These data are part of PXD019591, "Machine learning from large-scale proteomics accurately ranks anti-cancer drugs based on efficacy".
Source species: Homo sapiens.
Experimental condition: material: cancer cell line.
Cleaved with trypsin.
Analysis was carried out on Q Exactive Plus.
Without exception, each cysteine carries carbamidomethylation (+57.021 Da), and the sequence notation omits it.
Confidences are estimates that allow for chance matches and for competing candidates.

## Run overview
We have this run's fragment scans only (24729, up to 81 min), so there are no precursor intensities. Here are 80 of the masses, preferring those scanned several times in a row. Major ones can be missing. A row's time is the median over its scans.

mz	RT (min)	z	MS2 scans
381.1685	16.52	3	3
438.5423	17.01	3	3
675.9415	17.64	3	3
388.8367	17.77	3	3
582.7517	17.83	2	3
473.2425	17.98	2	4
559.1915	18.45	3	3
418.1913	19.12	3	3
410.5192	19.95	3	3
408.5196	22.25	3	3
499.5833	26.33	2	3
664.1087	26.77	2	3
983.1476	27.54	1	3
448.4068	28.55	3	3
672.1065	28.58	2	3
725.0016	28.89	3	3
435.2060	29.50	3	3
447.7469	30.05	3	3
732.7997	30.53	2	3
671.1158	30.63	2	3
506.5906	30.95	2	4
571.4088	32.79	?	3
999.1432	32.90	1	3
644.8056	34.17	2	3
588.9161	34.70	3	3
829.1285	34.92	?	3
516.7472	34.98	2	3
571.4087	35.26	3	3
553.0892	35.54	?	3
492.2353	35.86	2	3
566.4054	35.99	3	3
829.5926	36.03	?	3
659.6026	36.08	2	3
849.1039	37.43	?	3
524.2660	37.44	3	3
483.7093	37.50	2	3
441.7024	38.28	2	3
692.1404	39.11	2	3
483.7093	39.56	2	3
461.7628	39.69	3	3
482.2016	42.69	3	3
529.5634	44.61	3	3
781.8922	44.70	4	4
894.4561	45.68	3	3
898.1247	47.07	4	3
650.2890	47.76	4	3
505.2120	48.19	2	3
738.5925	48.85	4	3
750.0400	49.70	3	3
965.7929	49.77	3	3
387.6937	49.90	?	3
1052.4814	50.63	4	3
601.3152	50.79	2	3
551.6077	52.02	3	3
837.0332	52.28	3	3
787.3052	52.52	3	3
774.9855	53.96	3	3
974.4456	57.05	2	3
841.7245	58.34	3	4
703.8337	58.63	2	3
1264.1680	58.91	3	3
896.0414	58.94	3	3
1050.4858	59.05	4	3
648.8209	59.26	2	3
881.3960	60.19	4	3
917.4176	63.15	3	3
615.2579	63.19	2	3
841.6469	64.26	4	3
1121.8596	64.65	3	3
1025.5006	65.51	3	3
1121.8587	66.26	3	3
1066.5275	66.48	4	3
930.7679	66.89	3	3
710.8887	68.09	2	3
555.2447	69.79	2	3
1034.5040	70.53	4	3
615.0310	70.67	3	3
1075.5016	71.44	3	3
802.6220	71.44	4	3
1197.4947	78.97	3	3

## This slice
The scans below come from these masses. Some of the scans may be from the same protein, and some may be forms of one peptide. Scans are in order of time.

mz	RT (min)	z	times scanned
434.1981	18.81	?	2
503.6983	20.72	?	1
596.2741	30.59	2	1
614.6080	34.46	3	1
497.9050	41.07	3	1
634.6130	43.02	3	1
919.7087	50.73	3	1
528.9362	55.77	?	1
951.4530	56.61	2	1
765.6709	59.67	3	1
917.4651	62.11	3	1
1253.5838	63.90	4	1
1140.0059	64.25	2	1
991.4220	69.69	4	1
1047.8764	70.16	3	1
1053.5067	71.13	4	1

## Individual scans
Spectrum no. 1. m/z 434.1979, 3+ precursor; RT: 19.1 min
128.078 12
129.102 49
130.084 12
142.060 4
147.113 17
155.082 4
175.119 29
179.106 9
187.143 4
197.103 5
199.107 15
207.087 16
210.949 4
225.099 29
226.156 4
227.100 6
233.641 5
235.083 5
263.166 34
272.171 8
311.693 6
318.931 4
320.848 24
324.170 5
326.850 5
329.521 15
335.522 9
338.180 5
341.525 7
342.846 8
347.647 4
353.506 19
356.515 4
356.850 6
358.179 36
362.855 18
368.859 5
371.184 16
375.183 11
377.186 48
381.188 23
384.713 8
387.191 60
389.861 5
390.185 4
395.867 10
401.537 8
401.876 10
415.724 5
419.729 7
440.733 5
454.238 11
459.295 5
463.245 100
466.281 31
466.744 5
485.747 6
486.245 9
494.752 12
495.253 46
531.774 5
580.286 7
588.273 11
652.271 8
Ion assignments: {"175.12": "y1 +R", "272.17": "y2 +P", "466.28": "y4 +PP", "233.64": "y4++", "311.69": "y5++ +R", "419.73": "y7++ +SE", "463.25": "y8++ +S", "531.77": "y9++ +H", "128.08": "y2-NH3++", "454.24": "y8-H2O++", "401.54": "precursor-H3PO4+++", "401.88": "precursor-H3PO4+++ isotope"}
Assignment: AS[Phospho]HSSERPPPR 98%
From: Protein transport protein Sec16A (SEC16A, O15027)

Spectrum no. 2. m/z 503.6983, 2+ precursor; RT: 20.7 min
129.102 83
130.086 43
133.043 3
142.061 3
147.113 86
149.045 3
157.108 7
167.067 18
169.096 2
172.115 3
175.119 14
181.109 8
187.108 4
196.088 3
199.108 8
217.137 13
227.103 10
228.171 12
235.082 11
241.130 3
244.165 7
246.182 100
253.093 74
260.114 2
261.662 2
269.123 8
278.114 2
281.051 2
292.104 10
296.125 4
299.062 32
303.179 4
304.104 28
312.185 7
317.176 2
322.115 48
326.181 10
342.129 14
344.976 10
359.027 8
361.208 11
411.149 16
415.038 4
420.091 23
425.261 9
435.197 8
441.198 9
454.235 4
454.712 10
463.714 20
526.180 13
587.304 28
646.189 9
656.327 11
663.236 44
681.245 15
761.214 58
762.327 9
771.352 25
Ion assignments: {"147.11": "y1 +K", "246.18": "y2 +V", "361.21": "y3 +D", "587.30": "y5 +PE", "253.09": "b2 +HD", "420.09": "b3 +S[Phospho]", "646.19": "b5 +PE", "761.21": "b6 +D", "129.10": "y1-H2O", "130.09": "y1-NH3", "228.17": "y2-H2O", "656.33": "y6-H3PO4", "771.35": "y7-H3PO4", "235.08": "b2-H2O", "322.12": "b3-H3PO4", "663.24": "b6-H3PO4", "454.71": "precursor-H3PO4++", "199.11": "int. PE-CO", "227.10": "int. PE", "342.13": "int. PED", "441.20": "int. PEDV"}
Assignment: HDS[Phospho]PEDVK 99%
From: Stress-induced-phosphoprotein 1 (STIP1, P31948)

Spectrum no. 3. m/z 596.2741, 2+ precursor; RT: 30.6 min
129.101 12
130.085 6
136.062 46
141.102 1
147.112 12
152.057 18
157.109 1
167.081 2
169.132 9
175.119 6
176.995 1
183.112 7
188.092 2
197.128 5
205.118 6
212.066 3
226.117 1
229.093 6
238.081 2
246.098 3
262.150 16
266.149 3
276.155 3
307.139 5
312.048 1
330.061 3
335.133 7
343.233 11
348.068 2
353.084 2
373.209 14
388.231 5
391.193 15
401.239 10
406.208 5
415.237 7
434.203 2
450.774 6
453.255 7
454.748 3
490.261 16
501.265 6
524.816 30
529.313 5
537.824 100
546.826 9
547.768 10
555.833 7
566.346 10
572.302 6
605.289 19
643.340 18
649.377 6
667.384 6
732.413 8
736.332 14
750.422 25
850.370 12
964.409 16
Ion assignments: {"175.12": "y1 +R", "262.15": "y2 +S", "391.19": "y3 +E", "490.26": "y4 +V", "605.29": "y5 +D", "736.33": "y6 +M", "850.37": "y7 +N", "964.41": "y8 +N", "157.11": "y1-H2O"}
Assignment: LNNNMDVESR 99%
From: Protein transport protein Sec16A (SEC16A, O15027)

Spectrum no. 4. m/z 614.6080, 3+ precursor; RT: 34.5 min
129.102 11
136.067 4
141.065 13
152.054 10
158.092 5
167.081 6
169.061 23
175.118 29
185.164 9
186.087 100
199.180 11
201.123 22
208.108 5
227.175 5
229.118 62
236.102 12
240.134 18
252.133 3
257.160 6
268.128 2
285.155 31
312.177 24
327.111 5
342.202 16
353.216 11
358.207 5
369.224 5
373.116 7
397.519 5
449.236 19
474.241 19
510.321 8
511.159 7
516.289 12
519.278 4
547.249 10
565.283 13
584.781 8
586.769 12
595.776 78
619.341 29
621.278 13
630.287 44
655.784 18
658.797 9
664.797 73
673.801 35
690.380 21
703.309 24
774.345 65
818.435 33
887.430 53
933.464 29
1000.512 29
Ion assignments: {"175.12": "y1 +R", "312.18": "y2 +H", "449.24": "y3 +H", "619.34": "y5 +GL", "690.38": "y6 +A", "818.44": "y7 +Q", "933.46": "y8 +D", "547.25": "y9++ +C", "595.78": "y10++ +P", "186.09": "b2 +AN", "285.16": "b3 +V", "586.77": "y10-H2O++", "630.29": "y11-H3PO4++", "673.80": "y12-H3PO4++", "169.06": "b2-NH3", "268.13": "b3-NH3", "158.09": "a2", "257.16": "a3", "201.12": "int. LS", "373.12": "int. PCD"}
Assignment: ANVLSS[Phospho]PCDQAGLHHR 98%
From: Protein FAM53B (FAM53B, Q14153)
Probable co-eluting peptide: VEIIANDQGNR [z=2] - b2 229.12, b3 342.20, y4 474.24, y6 703.31, y7 774.35, y8 887.43, y9 1000.51

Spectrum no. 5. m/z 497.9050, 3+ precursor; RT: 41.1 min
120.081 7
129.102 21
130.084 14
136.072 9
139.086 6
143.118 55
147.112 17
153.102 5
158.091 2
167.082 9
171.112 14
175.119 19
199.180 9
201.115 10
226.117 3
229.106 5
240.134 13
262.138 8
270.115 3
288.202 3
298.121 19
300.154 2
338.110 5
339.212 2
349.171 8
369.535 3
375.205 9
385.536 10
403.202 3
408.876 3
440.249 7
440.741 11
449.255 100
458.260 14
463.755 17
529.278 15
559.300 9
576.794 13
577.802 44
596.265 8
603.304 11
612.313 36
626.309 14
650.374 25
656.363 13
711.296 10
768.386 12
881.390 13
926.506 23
Ion assignments: {"147.11": "y1 +K", "262.14": "y2 +D", "349.17": "y3 +S", "656.36": "y6 +PPL", "926.51": "y8 +NR", "463.76": "y8++", "529.28": "y9++ +M", "577.80": "y10++ +P", "385.54": "y10+++", "171.11": "b2 +GI", "338.11": "b3 +S[Phospho]", "129.10": "y1-H2O", "130.08": "y1-NH3", "612.31": "y11-H3PO4++", "153.10": "b2-H2O", "240.13": "b3-H3PO4", "143.12": "a2"}
Assignment: GIS[Phospho]PMNRPPLSDK 99%
From: UAP56-interacting factor (FYTTD1, Q96QD9)

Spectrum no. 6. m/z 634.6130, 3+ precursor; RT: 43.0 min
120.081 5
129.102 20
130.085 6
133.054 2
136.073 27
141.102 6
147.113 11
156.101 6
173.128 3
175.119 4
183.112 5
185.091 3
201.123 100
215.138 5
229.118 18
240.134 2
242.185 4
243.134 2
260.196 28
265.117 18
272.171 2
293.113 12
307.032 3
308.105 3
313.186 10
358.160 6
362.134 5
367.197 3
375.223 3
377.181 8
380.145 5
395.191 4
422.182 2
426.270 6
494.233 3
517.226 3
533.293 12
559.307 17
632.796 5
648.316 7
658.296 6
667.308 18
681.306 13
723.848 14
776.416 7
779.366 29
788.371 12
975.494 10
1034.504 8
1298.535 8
Ion assignments: {"147.11": "y1 +K", "260.20": "y2 +L", "375.22": "y3 +D", "533.29": "y5 +TG", "648.32": "y6 +D", "776.42": "y7 +K", "1034.50": "y9 +EE", "632.80": "y11++ +TE", "229.12": "b2 +DI", "358.16": "b3 +E", "129.10": "y1-H2O", "130.09": "y1-NH3", "242.19": "y2-H2O", "667.31": "y12-H3PO4++", "723.85": "y13-H3PO4++", "788.37": "y14-H3PO4++", "201.12": "a2", "215.14": "int. IE-CO", "243.13": "int. IE"}
Assignment: DIEIS[Phospho]TEEEKDTGDLK 95%
From: La-related protein 7 (LARP7, Q4G0J3)

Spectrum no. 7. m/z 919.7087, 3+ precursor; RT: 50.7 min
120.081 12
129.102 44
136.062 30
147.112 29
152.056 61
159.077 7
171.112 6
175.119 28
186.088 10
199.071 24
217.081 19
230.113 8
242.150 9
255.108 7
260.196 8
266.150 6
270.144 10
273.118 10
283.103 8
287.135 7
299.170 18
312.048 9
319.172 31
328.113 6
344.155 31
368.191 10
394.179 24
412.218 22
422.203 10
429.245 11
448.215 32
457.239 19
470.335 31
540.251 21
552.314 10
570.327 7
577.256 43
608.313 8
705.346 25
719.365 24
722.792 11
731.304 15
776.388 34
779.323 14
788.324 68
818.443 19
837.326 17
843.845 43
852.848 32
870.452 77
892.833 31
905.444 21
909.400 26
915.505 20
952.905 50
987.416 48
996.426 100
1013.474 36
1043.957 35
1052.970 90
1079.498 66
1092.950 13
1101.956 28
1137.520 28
Ion assignments: {"175.12": "y1 +R", "319.17": "y3 +GS", "448.22": "y4 +E", "577.26": "y5 +E", "705.35": "y6 +K", "776.39": "y7 +A", "905.44": "y8 +E", "1079.50": "y10 +SS", "540.25": "y10++", "159.08": "b2 +AS", "287.14": "b3 +Q", "344.16": "b4 +G", "457.24": "b5 +L", "570.33": "b6 +L", "837.33": "y15-H3PO4++", "1101.96": "y20-H3PO4++", "552.31": "b6-H2O", "429.25": "a5", "255.11": "int. SQG-H2O", "273.12": "int. SQG", "299.17": "int. QGL"}
Assignment: ASQGLLSSIENS[Phospho]ES[Phospho]DSSEAKEEGSR 45%; or ASQGLLSS[Phospho]IENS[Phospho]ESDSSEAKEEGSR 15%; or ASQGLLS[Phospho]SIENS[Phospho]ESDSSEAKEEGSR 10%; or ASQGLLSS[Phospho]IENSES[Phospho]DSSEAKEEGSR 10%
Localization is not certain.
From: Telomere-associated protein RIF1 (RIF1, Q5UIP0), if the peptide is right

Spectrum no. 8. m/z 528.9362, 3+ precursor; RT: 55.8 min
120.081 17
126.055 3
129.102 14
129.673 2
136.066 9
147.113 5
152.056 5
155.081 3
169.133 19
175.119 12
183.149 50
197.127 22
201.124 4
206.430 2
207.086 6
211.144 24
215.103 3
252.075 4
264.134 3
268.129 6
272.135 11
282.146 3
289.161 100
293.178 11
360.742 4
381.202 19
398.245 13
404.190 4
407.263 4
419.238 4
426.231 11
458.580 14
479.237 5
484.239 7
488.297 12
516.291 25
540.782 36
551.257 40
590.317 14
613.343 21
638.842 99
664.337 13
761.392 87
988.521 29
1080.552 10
Ion assignments: {"175.12": "y1 +R", "289.16": "y2 +N", "404.19": "y3 +D", "551.26": "y4 +F", "664.34": "y5 +I", "761.39": "y6 +P", "381.20": "y6++", "211.14": "b2 +LP", "407.26": "b4 +PV", "272.14": "y2-NH3", "484.24": "y8-H3PO4++", "1080.55": "y9-H3PO4", "540.78": "y9-H3PO4++", "590.32": "y10-H3PO4++", "638.84": "y11-H3PO4++", "183.15": "a2", "169.13": "int. PV-CO", "197.13": "int. PV", "120.08": "imm(F)"}
Assignment: LPPVLS[Phospho]HPIFDNR 99%
From: Transcription factor p65 (RELA, Q04206)

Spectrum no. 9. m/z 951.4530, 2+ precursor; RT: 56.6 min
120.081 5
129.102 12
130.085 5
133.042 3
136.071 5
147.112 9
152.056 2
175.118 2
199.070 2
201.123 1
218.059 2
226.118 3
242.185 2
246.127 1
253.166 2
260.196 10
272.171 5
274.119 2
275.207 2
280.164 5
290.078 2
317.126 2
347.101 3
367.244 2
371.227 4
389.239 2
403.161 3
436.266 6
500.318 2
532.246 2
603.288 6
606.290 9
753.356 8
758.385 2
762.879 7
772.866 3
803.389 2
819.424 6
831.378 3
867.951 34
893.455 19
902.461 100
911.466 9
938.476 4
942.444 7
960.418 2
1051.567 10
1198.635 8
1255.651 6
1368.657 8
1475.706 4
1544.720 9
Ion assignments: {"147.11": "y1 +K", "260.20": "y2 +L", "389.24": "y3 +E", "606.29": "y5 +GC", "753.36": "y6 +F", "1368.66": "y11", "762.88": "y12++ +R", "819.42": "y13++ +L", "867.95": "y14++ +P", "129.10": "y1-H2O", "130.09": "y1-NH3", "242.19": "y2-H2O", "371.23": "y3-H2O", "532.25": "y4-NH3", "280.16": "b3-H3PO4", "436.27": "b4-H3PO4", "938.48": "b8-H3PO4", "1051.57": "b9-H3PO4", "1198.64": "b10-H3PO4", "1255.65": "b11-H3PO4", "1544.72": "b13-H3PO4", "772.87": "b13-H3PO4++", "902.46": "precursor-H3PO4++", "942.44": "precursor-H2O++", "218.06": "int. GC", "226.12": "int. PQ", "290.08": "int. CE", "347.10": "int. GCE", "367.24": "int. PLR", "403.16": "int. CEL", "120.08": "imm(F)", "133.04": "imm(C(cam))"}
Assignment: S[Phospho]PLRPQNYLFGCELK 99%
From: Nucleophosmin (NPM1, P06748)

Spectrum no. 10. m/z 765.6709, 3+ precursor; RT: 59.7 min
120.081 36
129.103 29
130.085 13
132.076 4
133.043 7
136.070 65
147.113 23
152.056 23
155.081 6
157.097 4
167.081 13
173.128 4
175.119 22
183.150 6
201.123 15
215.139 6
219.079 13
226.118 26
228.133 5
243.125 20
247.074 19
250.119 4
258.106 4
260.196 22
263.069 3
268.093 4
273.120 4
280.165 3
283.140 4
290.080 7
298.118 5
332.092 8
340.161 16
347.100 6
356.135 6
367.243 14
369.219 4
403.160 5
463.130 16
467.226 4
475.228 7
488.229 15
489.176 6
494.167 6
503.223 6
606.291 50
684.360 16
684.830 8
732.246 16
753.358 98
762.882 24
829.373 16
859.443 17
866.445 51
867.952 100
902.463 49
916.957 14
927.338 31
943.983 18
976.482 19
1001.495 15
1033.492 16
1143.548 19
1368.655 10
Against scan 9, this peptide measures about 393.10 Da heavier. Recurring here: that scan's y1, y2, y5, y6, y11, y12++ and y14++.
Ion assignments: {"147.11": "y1 +K", "260.20": "y2 +L", "606.29": "y5 +GCE", "753.36": "y6 +F", "866.45": "y7 +L", "1143.55": "y9 +NY", "1368.66": "y11 +PQ", "684.83": "y11++", "762.88": "y12++ +R", "867.95": "y14++ +PL", "247.07": "b2 +MD", "927.34": "b7", "129.10": "y1-H2O", "130.09": "y1-NH3", "859.44": "y14-NH3++", "902.46": "y15-H3PO4++", "1033.49": "y17-H3PO4++", "463.13": "b4-H3PO4", "829.37": "b7-H3PO4", "219.08": "a2", "226.12": "int. PQ", "263.07": "int. DM[Oxidation]", "290.08": "int. CE", "340.16": "int. PQN", "347.10": "int. GCE", "367.24": "int. PLR", "403.16": "int. CEL", "494.17": "int. FGCE", "503.22": "int. PQNY", "120.08": "imm(F)", "133.04": "imm(C(cam))"}
Assignment: MDM[Oxidation]S[Phospho]PLRPQNYLFGCELK 95%
From: Nucleophosmin (NPM1, P06748)

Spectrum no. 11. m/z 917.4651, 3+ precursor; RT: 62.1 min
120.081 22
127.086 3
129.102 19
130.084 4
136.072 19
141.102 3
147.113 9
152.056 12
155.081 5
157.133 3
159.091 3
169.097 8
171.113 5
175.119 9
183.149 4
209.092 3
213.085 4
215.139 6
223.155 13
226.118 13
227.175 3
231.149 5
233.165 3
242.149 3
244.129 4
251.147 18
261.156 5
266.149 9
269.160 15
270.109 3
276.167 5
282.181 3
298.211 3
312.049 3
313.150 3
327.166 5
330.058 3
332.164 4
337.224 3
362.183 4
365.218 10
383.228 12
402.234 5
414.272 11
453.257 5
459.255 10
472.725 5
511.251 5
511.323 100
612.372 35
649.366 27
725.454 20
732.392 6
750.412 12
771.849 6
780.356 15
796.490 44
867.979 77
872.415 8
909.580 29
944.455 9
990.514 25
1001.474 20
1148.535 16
Ion assignments: {"147.11": "y1 +K", "414.27": "y4 +PAV", "511.32": "y5 +P", "612.37": "y6 +T", "725.45": "y7 +I", "796.49": "y8 +A", "909.58": "y9 +L", "251.15": "b2 +HI", "649.37": "b6", "750.41": "b7 +T", "129.10": "y1-H2O", "130.08": "y1-NH3", "362.18": "b3-H2O", "780.36": "b17-H3PO4++", "872.42": "b19-H3PO4++", "223.16": "a2", "141.10": "int. PA-CO", "169.10": "int. PA", "171.11": "int. LG", "215.14": "int. IT", "227.18": "int. LL", "242.15": "int. GAL", "266.15": "int. PPA", "298.21": "int. ALL", "365.22": "int. PPAV", "383.23": "int. AITP"}
Assignment: HIELGVTGGGS[Phospho]PENGDGALLAITPPAVK 90%
From: Helicase SRCAP (SRCAP, Q6ZRS2)

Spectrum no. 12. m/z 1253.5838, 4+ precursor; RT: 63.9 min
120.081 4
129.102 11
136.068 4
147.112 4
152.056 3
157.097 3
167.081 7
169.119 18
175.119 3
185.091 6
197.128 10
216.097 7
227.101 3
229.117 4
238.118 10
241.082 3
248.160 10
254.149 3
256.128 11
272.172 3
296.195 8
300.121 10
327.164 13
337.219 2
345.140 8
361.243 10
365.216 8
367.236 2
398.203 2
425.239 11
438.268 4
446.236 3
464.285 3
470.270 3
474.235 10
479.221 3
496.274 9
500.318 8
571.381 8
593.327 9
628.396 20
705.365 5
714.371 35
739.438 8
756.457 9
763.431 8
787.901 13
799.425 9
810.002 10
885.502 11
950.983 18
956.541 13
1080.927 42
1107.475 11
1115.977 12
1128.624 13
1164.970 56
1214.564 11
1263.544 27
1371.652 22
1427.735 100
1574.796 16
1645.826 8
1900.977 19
Ion assignments: no assignments
Assignment: no confident match

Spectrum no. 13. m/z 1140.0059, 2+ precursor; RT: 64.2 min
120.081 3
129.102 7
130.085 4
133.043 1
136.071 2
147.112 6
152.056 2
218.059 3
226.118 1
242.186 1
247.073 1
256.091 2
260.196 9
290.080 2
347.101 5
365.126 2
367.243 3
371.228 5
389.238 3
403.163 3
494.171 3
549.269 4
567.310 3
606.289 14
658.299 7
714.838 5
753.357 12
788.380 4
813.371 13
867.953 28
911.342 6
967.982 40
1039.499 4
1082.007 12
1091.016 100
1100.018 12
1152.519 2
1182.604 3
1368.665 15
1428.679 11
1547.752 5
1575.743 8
Relative to scan 10, the neutral mass is about 15.99 Da lighter. The peaks in common include that scan's b2, y1, y2, y5, y6, y11 and y14++. Moved by the same mass: scan 10's b7 to 911.34.
Ion assignments: {"147.11": "y1 +K", "260.20": "y2 +L", "389.24": "y3 +E", "549.27": "y4 +C", "606.29": "y5 +G", "753.36": "y6 +F", "1368.67": "y11", "867.95": "y14++ +PLR", "247.07": "b2 +MD", "911.34": "b7", "129.10": "y1-H2O", "130.09": "y1-NH3", "242.19": "y2-H2O", "371.23": "y3-H2O", "967.98": "y16-H3PO4++", "813.37": "b7-H3PO4", "1152.52": "b10-H3PO4", "658.30": "b11-H3PO4++", "1428.68": "b12-H3PO4", "714.84": "b12-H3PO4++", "1575.74": "b13-H3PO4", "788.38": "b13-H3PO4++", "1091.02": "precursor-H3PO4++", "218.06": "int. GC", "226.12": "int. PQ", "290.08": "int. CE", "347.10": "int. GCE", "365.13": "int. FGC", "367.24": "int. PLR", "403.16": "int. CEL", "494.17": "int. FGCE", "120.08": "imm(F)", "133.04": "imm(C(cam))"}
Assignment: MDMS[Phospho]PLRPQNYLFGCELK 99%
From: Nucleophosmin (NPM1, P06748)

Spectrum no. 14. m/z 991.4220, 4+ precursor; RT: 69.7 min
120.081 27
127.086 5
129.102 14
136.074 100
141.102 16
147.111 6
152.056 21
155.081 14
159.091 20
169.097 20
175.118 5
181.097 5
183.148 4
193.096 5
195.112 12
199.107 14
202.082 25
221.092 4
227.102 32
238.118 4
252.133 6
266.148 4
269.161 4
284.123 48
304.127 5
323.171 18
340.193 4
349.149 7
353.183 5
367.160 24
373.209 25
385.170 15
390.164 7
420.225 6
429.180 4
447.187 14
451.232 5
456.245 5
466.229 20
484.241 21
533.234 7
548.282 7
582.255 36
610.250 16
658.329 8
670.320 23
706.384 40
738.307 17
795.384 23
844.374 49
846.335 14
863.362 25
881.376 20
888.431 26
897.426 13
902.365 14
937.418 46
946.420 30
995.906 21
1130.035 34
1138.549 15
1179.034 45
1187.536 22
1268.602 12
Ion assignments: {"147.11": "y1 +K", "373.21": "y3 +PE", "738.31": "y6 +PTS[Phospho]", "902.37": "y15++", "202.08": "b2 +SN", "349.15": "b3 +F", "881.38": "b9", "129.10": "y1-H2O", "946.42": "y16-H3PO4++", "863.36": "b9-H2O", "284.12": "int. PAD", "385.17": "int. PADT", "390.16": "int. PEY", "429.18": "int. PAME", "447.19": "int. PEYG", "484.24": "int. PADTV", "610.25": "int. PEYGY", "670.32": "int. PADTVW", "120.08": "imm(F)", "136.07": "imm(Y)", "159.09": "imm(W)"}
Assignment: SNFSSGPGFPEYGYPADTVWPAMEQVS[Phospho]SRPTS[Phospho]PEK 30%; or SNFSSGPGFPEYGYPADTVWPAMEQVSS[Phospho]RPTS[Phospho]PEK 15%
Localization is not certain.
From: Protein transport protein Sec16A (SEC16A, O15027), if the peptide is right

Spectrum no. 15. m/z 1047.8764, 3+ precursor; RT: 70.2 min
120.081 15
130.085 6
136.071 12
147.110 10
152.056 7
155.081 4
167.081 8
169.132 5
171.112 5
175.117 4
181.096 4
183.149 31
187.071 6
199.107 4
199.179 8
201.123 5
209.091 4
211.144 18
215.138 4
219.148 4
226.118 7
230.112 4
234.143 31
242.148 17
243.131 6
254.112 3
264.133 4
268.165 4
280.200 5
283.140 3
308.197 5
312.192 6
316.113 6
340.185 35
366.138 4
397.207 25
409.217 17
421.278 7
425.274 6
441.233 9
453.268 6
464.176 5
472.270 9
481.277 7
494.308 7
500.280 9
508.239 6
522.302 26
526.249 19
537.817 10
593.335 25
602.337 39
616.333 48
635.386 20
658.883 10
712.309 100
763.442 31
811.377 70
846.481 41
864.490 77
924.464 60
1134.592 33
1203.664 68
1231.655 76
Ion assignments: {"147.11": "y1 +K", "234.14": "y2 +S", "397.21": "y3 +Y", "199.11": "y3++", "526.25": "y4 +E", "712.31": "y6 +GE", "811.38": "y7 +V", "924.46": "y8 +I", "1134.59": "y10 +PI", "1231.66": "y11 +P", "616.33": "y11++", "409.22": "b4", "522.30": "b5 +I", "635.39": "b6 +L", "763.44": "b7 +Q", "864.49": "b8 +T", "481.28": "b9++ +P", "537.82": "b10++ +I", "1203.66": "b11 +E", "602.34": "b11++", "658.88": "b12++ +I", "130.09": "y1-NH3", "508.24": "y4-H2O", "846.48": "b8-H2O", "472.27": "b9-H2O++", "593.34": "b11-H2O++", "494.31": "a5", "183.15": "int. PI-CO", "187.07": "int. AD", "201.12": "int. LS", "211.14": "int. PI", "215.14": "int. IE-CO", "230.11": "int. QT", "242.15": "int. LQ", "243.13": "int. IE", "308.20": "int. PPI", "312.19": "int. TPI", "316.11": "int. GEE", "340.19": "int. PIE", "421.28": "int. PPII", "441.23": "int. TPIE", "453.27": "int. PIEI"}
Assignment: ALSHILQTPIEIIQADS[Phospho]PPIIVGEEYSK 99%
From: Deubiquitinase OTUD6B (OTUD6B, Q8N6M0)

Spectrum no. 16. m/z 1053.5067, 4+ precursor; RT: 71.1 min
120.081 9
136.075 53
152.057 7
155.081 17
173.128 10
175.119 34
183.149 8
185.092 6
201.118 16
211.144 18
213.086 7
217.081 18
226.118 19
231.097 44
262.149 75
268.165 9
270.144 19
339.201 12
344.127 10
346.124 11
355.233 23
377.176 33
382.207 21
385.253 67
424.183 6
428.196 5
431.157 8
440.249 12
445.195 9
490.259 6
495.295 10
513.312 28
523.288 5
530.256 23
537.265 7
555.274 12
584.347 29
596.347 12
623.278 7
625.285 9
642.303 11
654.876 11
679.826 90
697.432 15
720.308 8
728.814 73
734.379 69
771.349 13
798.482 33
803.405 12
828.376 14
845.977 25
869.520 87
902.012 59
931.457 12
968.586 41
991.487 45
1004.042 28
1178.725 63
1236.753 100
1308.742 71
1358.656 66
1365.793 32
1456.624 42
Ion assignments: {"175.12": "y1 +R", "262.15": "y2 +S", "377.18": "y3 +D", "490.26": "y4 +L", "734.38": "y6 +PF", "1456.62": "y12", "728.81": "y12++", "440.25": "b4", "596.35": "b5 +R", "1308.74": "b12", "654.88": "b12++", "902.01": "b17++", "803.41": "y7-H3PO4", "931.46": "y8-H3PO4", "1358.66": "y12-H3PO4", "679.83": "y12-H3PO4++", "720.31": "y12-NH3++", "155.08": "int. PG", "183.15": "int. PL-CO", "185.09": "int. PS", "211.14": "int. PL", "268.17": "int. GLP", "339.20": "int. PLQ", "344.13": "int. PMD", "382.21": "int. PLGN", "428.20": "int. PGLC", "431.16": "int. SPMD", "120.08": "imm(F)", "136.08": "imm(Y)"}
Assignment: TPLQRPFLQGGLPLGNLPSSSPMDSYPGLCQS[Phospho]PFLDSR selected as M+1 80%; or TPLQRPFLQGGLPLGN[Deamidated]LPSSSPMDSYPGLCQS[Phospho]PFLDSR 5%
The extra dalton could be deamidation or an isotope peak.
From: Histone-lysine N-methyltransferase 2D (KMT2D, O14686)

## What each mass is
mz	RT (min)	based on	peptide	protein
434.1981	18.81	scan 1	AS[Phospho]HSSERPPPR	SEC16A
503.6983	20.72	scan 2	HDS[Phospho]PEDVK	STIP1
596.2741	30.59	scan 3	LNNNMDVESR	SEC16A
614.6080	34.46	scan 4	ANVLSS[Phospho]PCDQAGLHHR	FAM53B
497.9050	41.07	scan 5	GIS[Phospho]PMNRPPLSDK	FYTTD1
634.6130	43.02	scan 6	DIEIS[Phospho]TEEEKDTGDLK	LARP7
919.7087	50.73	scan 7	ASQGLLSSIENS[Phospho]ES[Phospho]DSSEAKEEGSR (only a guess)	RIF1, if the peptide is right
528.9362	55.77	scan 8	LPPVLS[Phospho]HPIFDNR	RELA
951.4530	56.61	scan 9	S[Phospho]PLRPQNYLFGCELK	NPM1
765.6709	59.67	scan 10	MDM[Oxidation]S[Phospho]PLRPQNYLFGCELK	NPM1
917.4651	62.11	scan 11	HIELGVTGGGS[Phospho]PENGDGALLAITPPAVK	SRCAP
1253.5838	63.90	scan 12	unknown	-
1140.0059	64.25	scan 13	MDMS[Phospho]PLRPQNYLFGCELK	NPM1
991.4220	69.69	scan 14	SNFSSGPGFPEYGYPADTVWPAMEQVS[Phospho]SRPTS[Phospho]PEK (only a guess)	SEC16A, if the peptide is right
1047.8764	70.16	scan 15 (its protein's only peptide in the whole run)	ALSHILQTPIEIIQADS[Phospho]PPIIVGEEYSK	OTUD6B (rests on one peptide)
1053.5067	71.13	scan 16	TPLQRPFLQGGLPLGNLPSSSPMDSYPGLCQS[Phospho]PFLDSR selected as M+1 (uncertain)	KMT2D

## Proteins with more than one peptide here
- Scans 1 and 3: 2 peptides of Protein transport protein Sec16A (SEC16A, O15027). These scans cover residues 1225-1235 and 1712-1721 of its 2357 residues. Scan 14 may belong here too.
- Scans 9, 10 and 13: 2 peptides of Nucleophosmin (NPM1, P06748). These scans cover residues 7-24 of its 294 residues.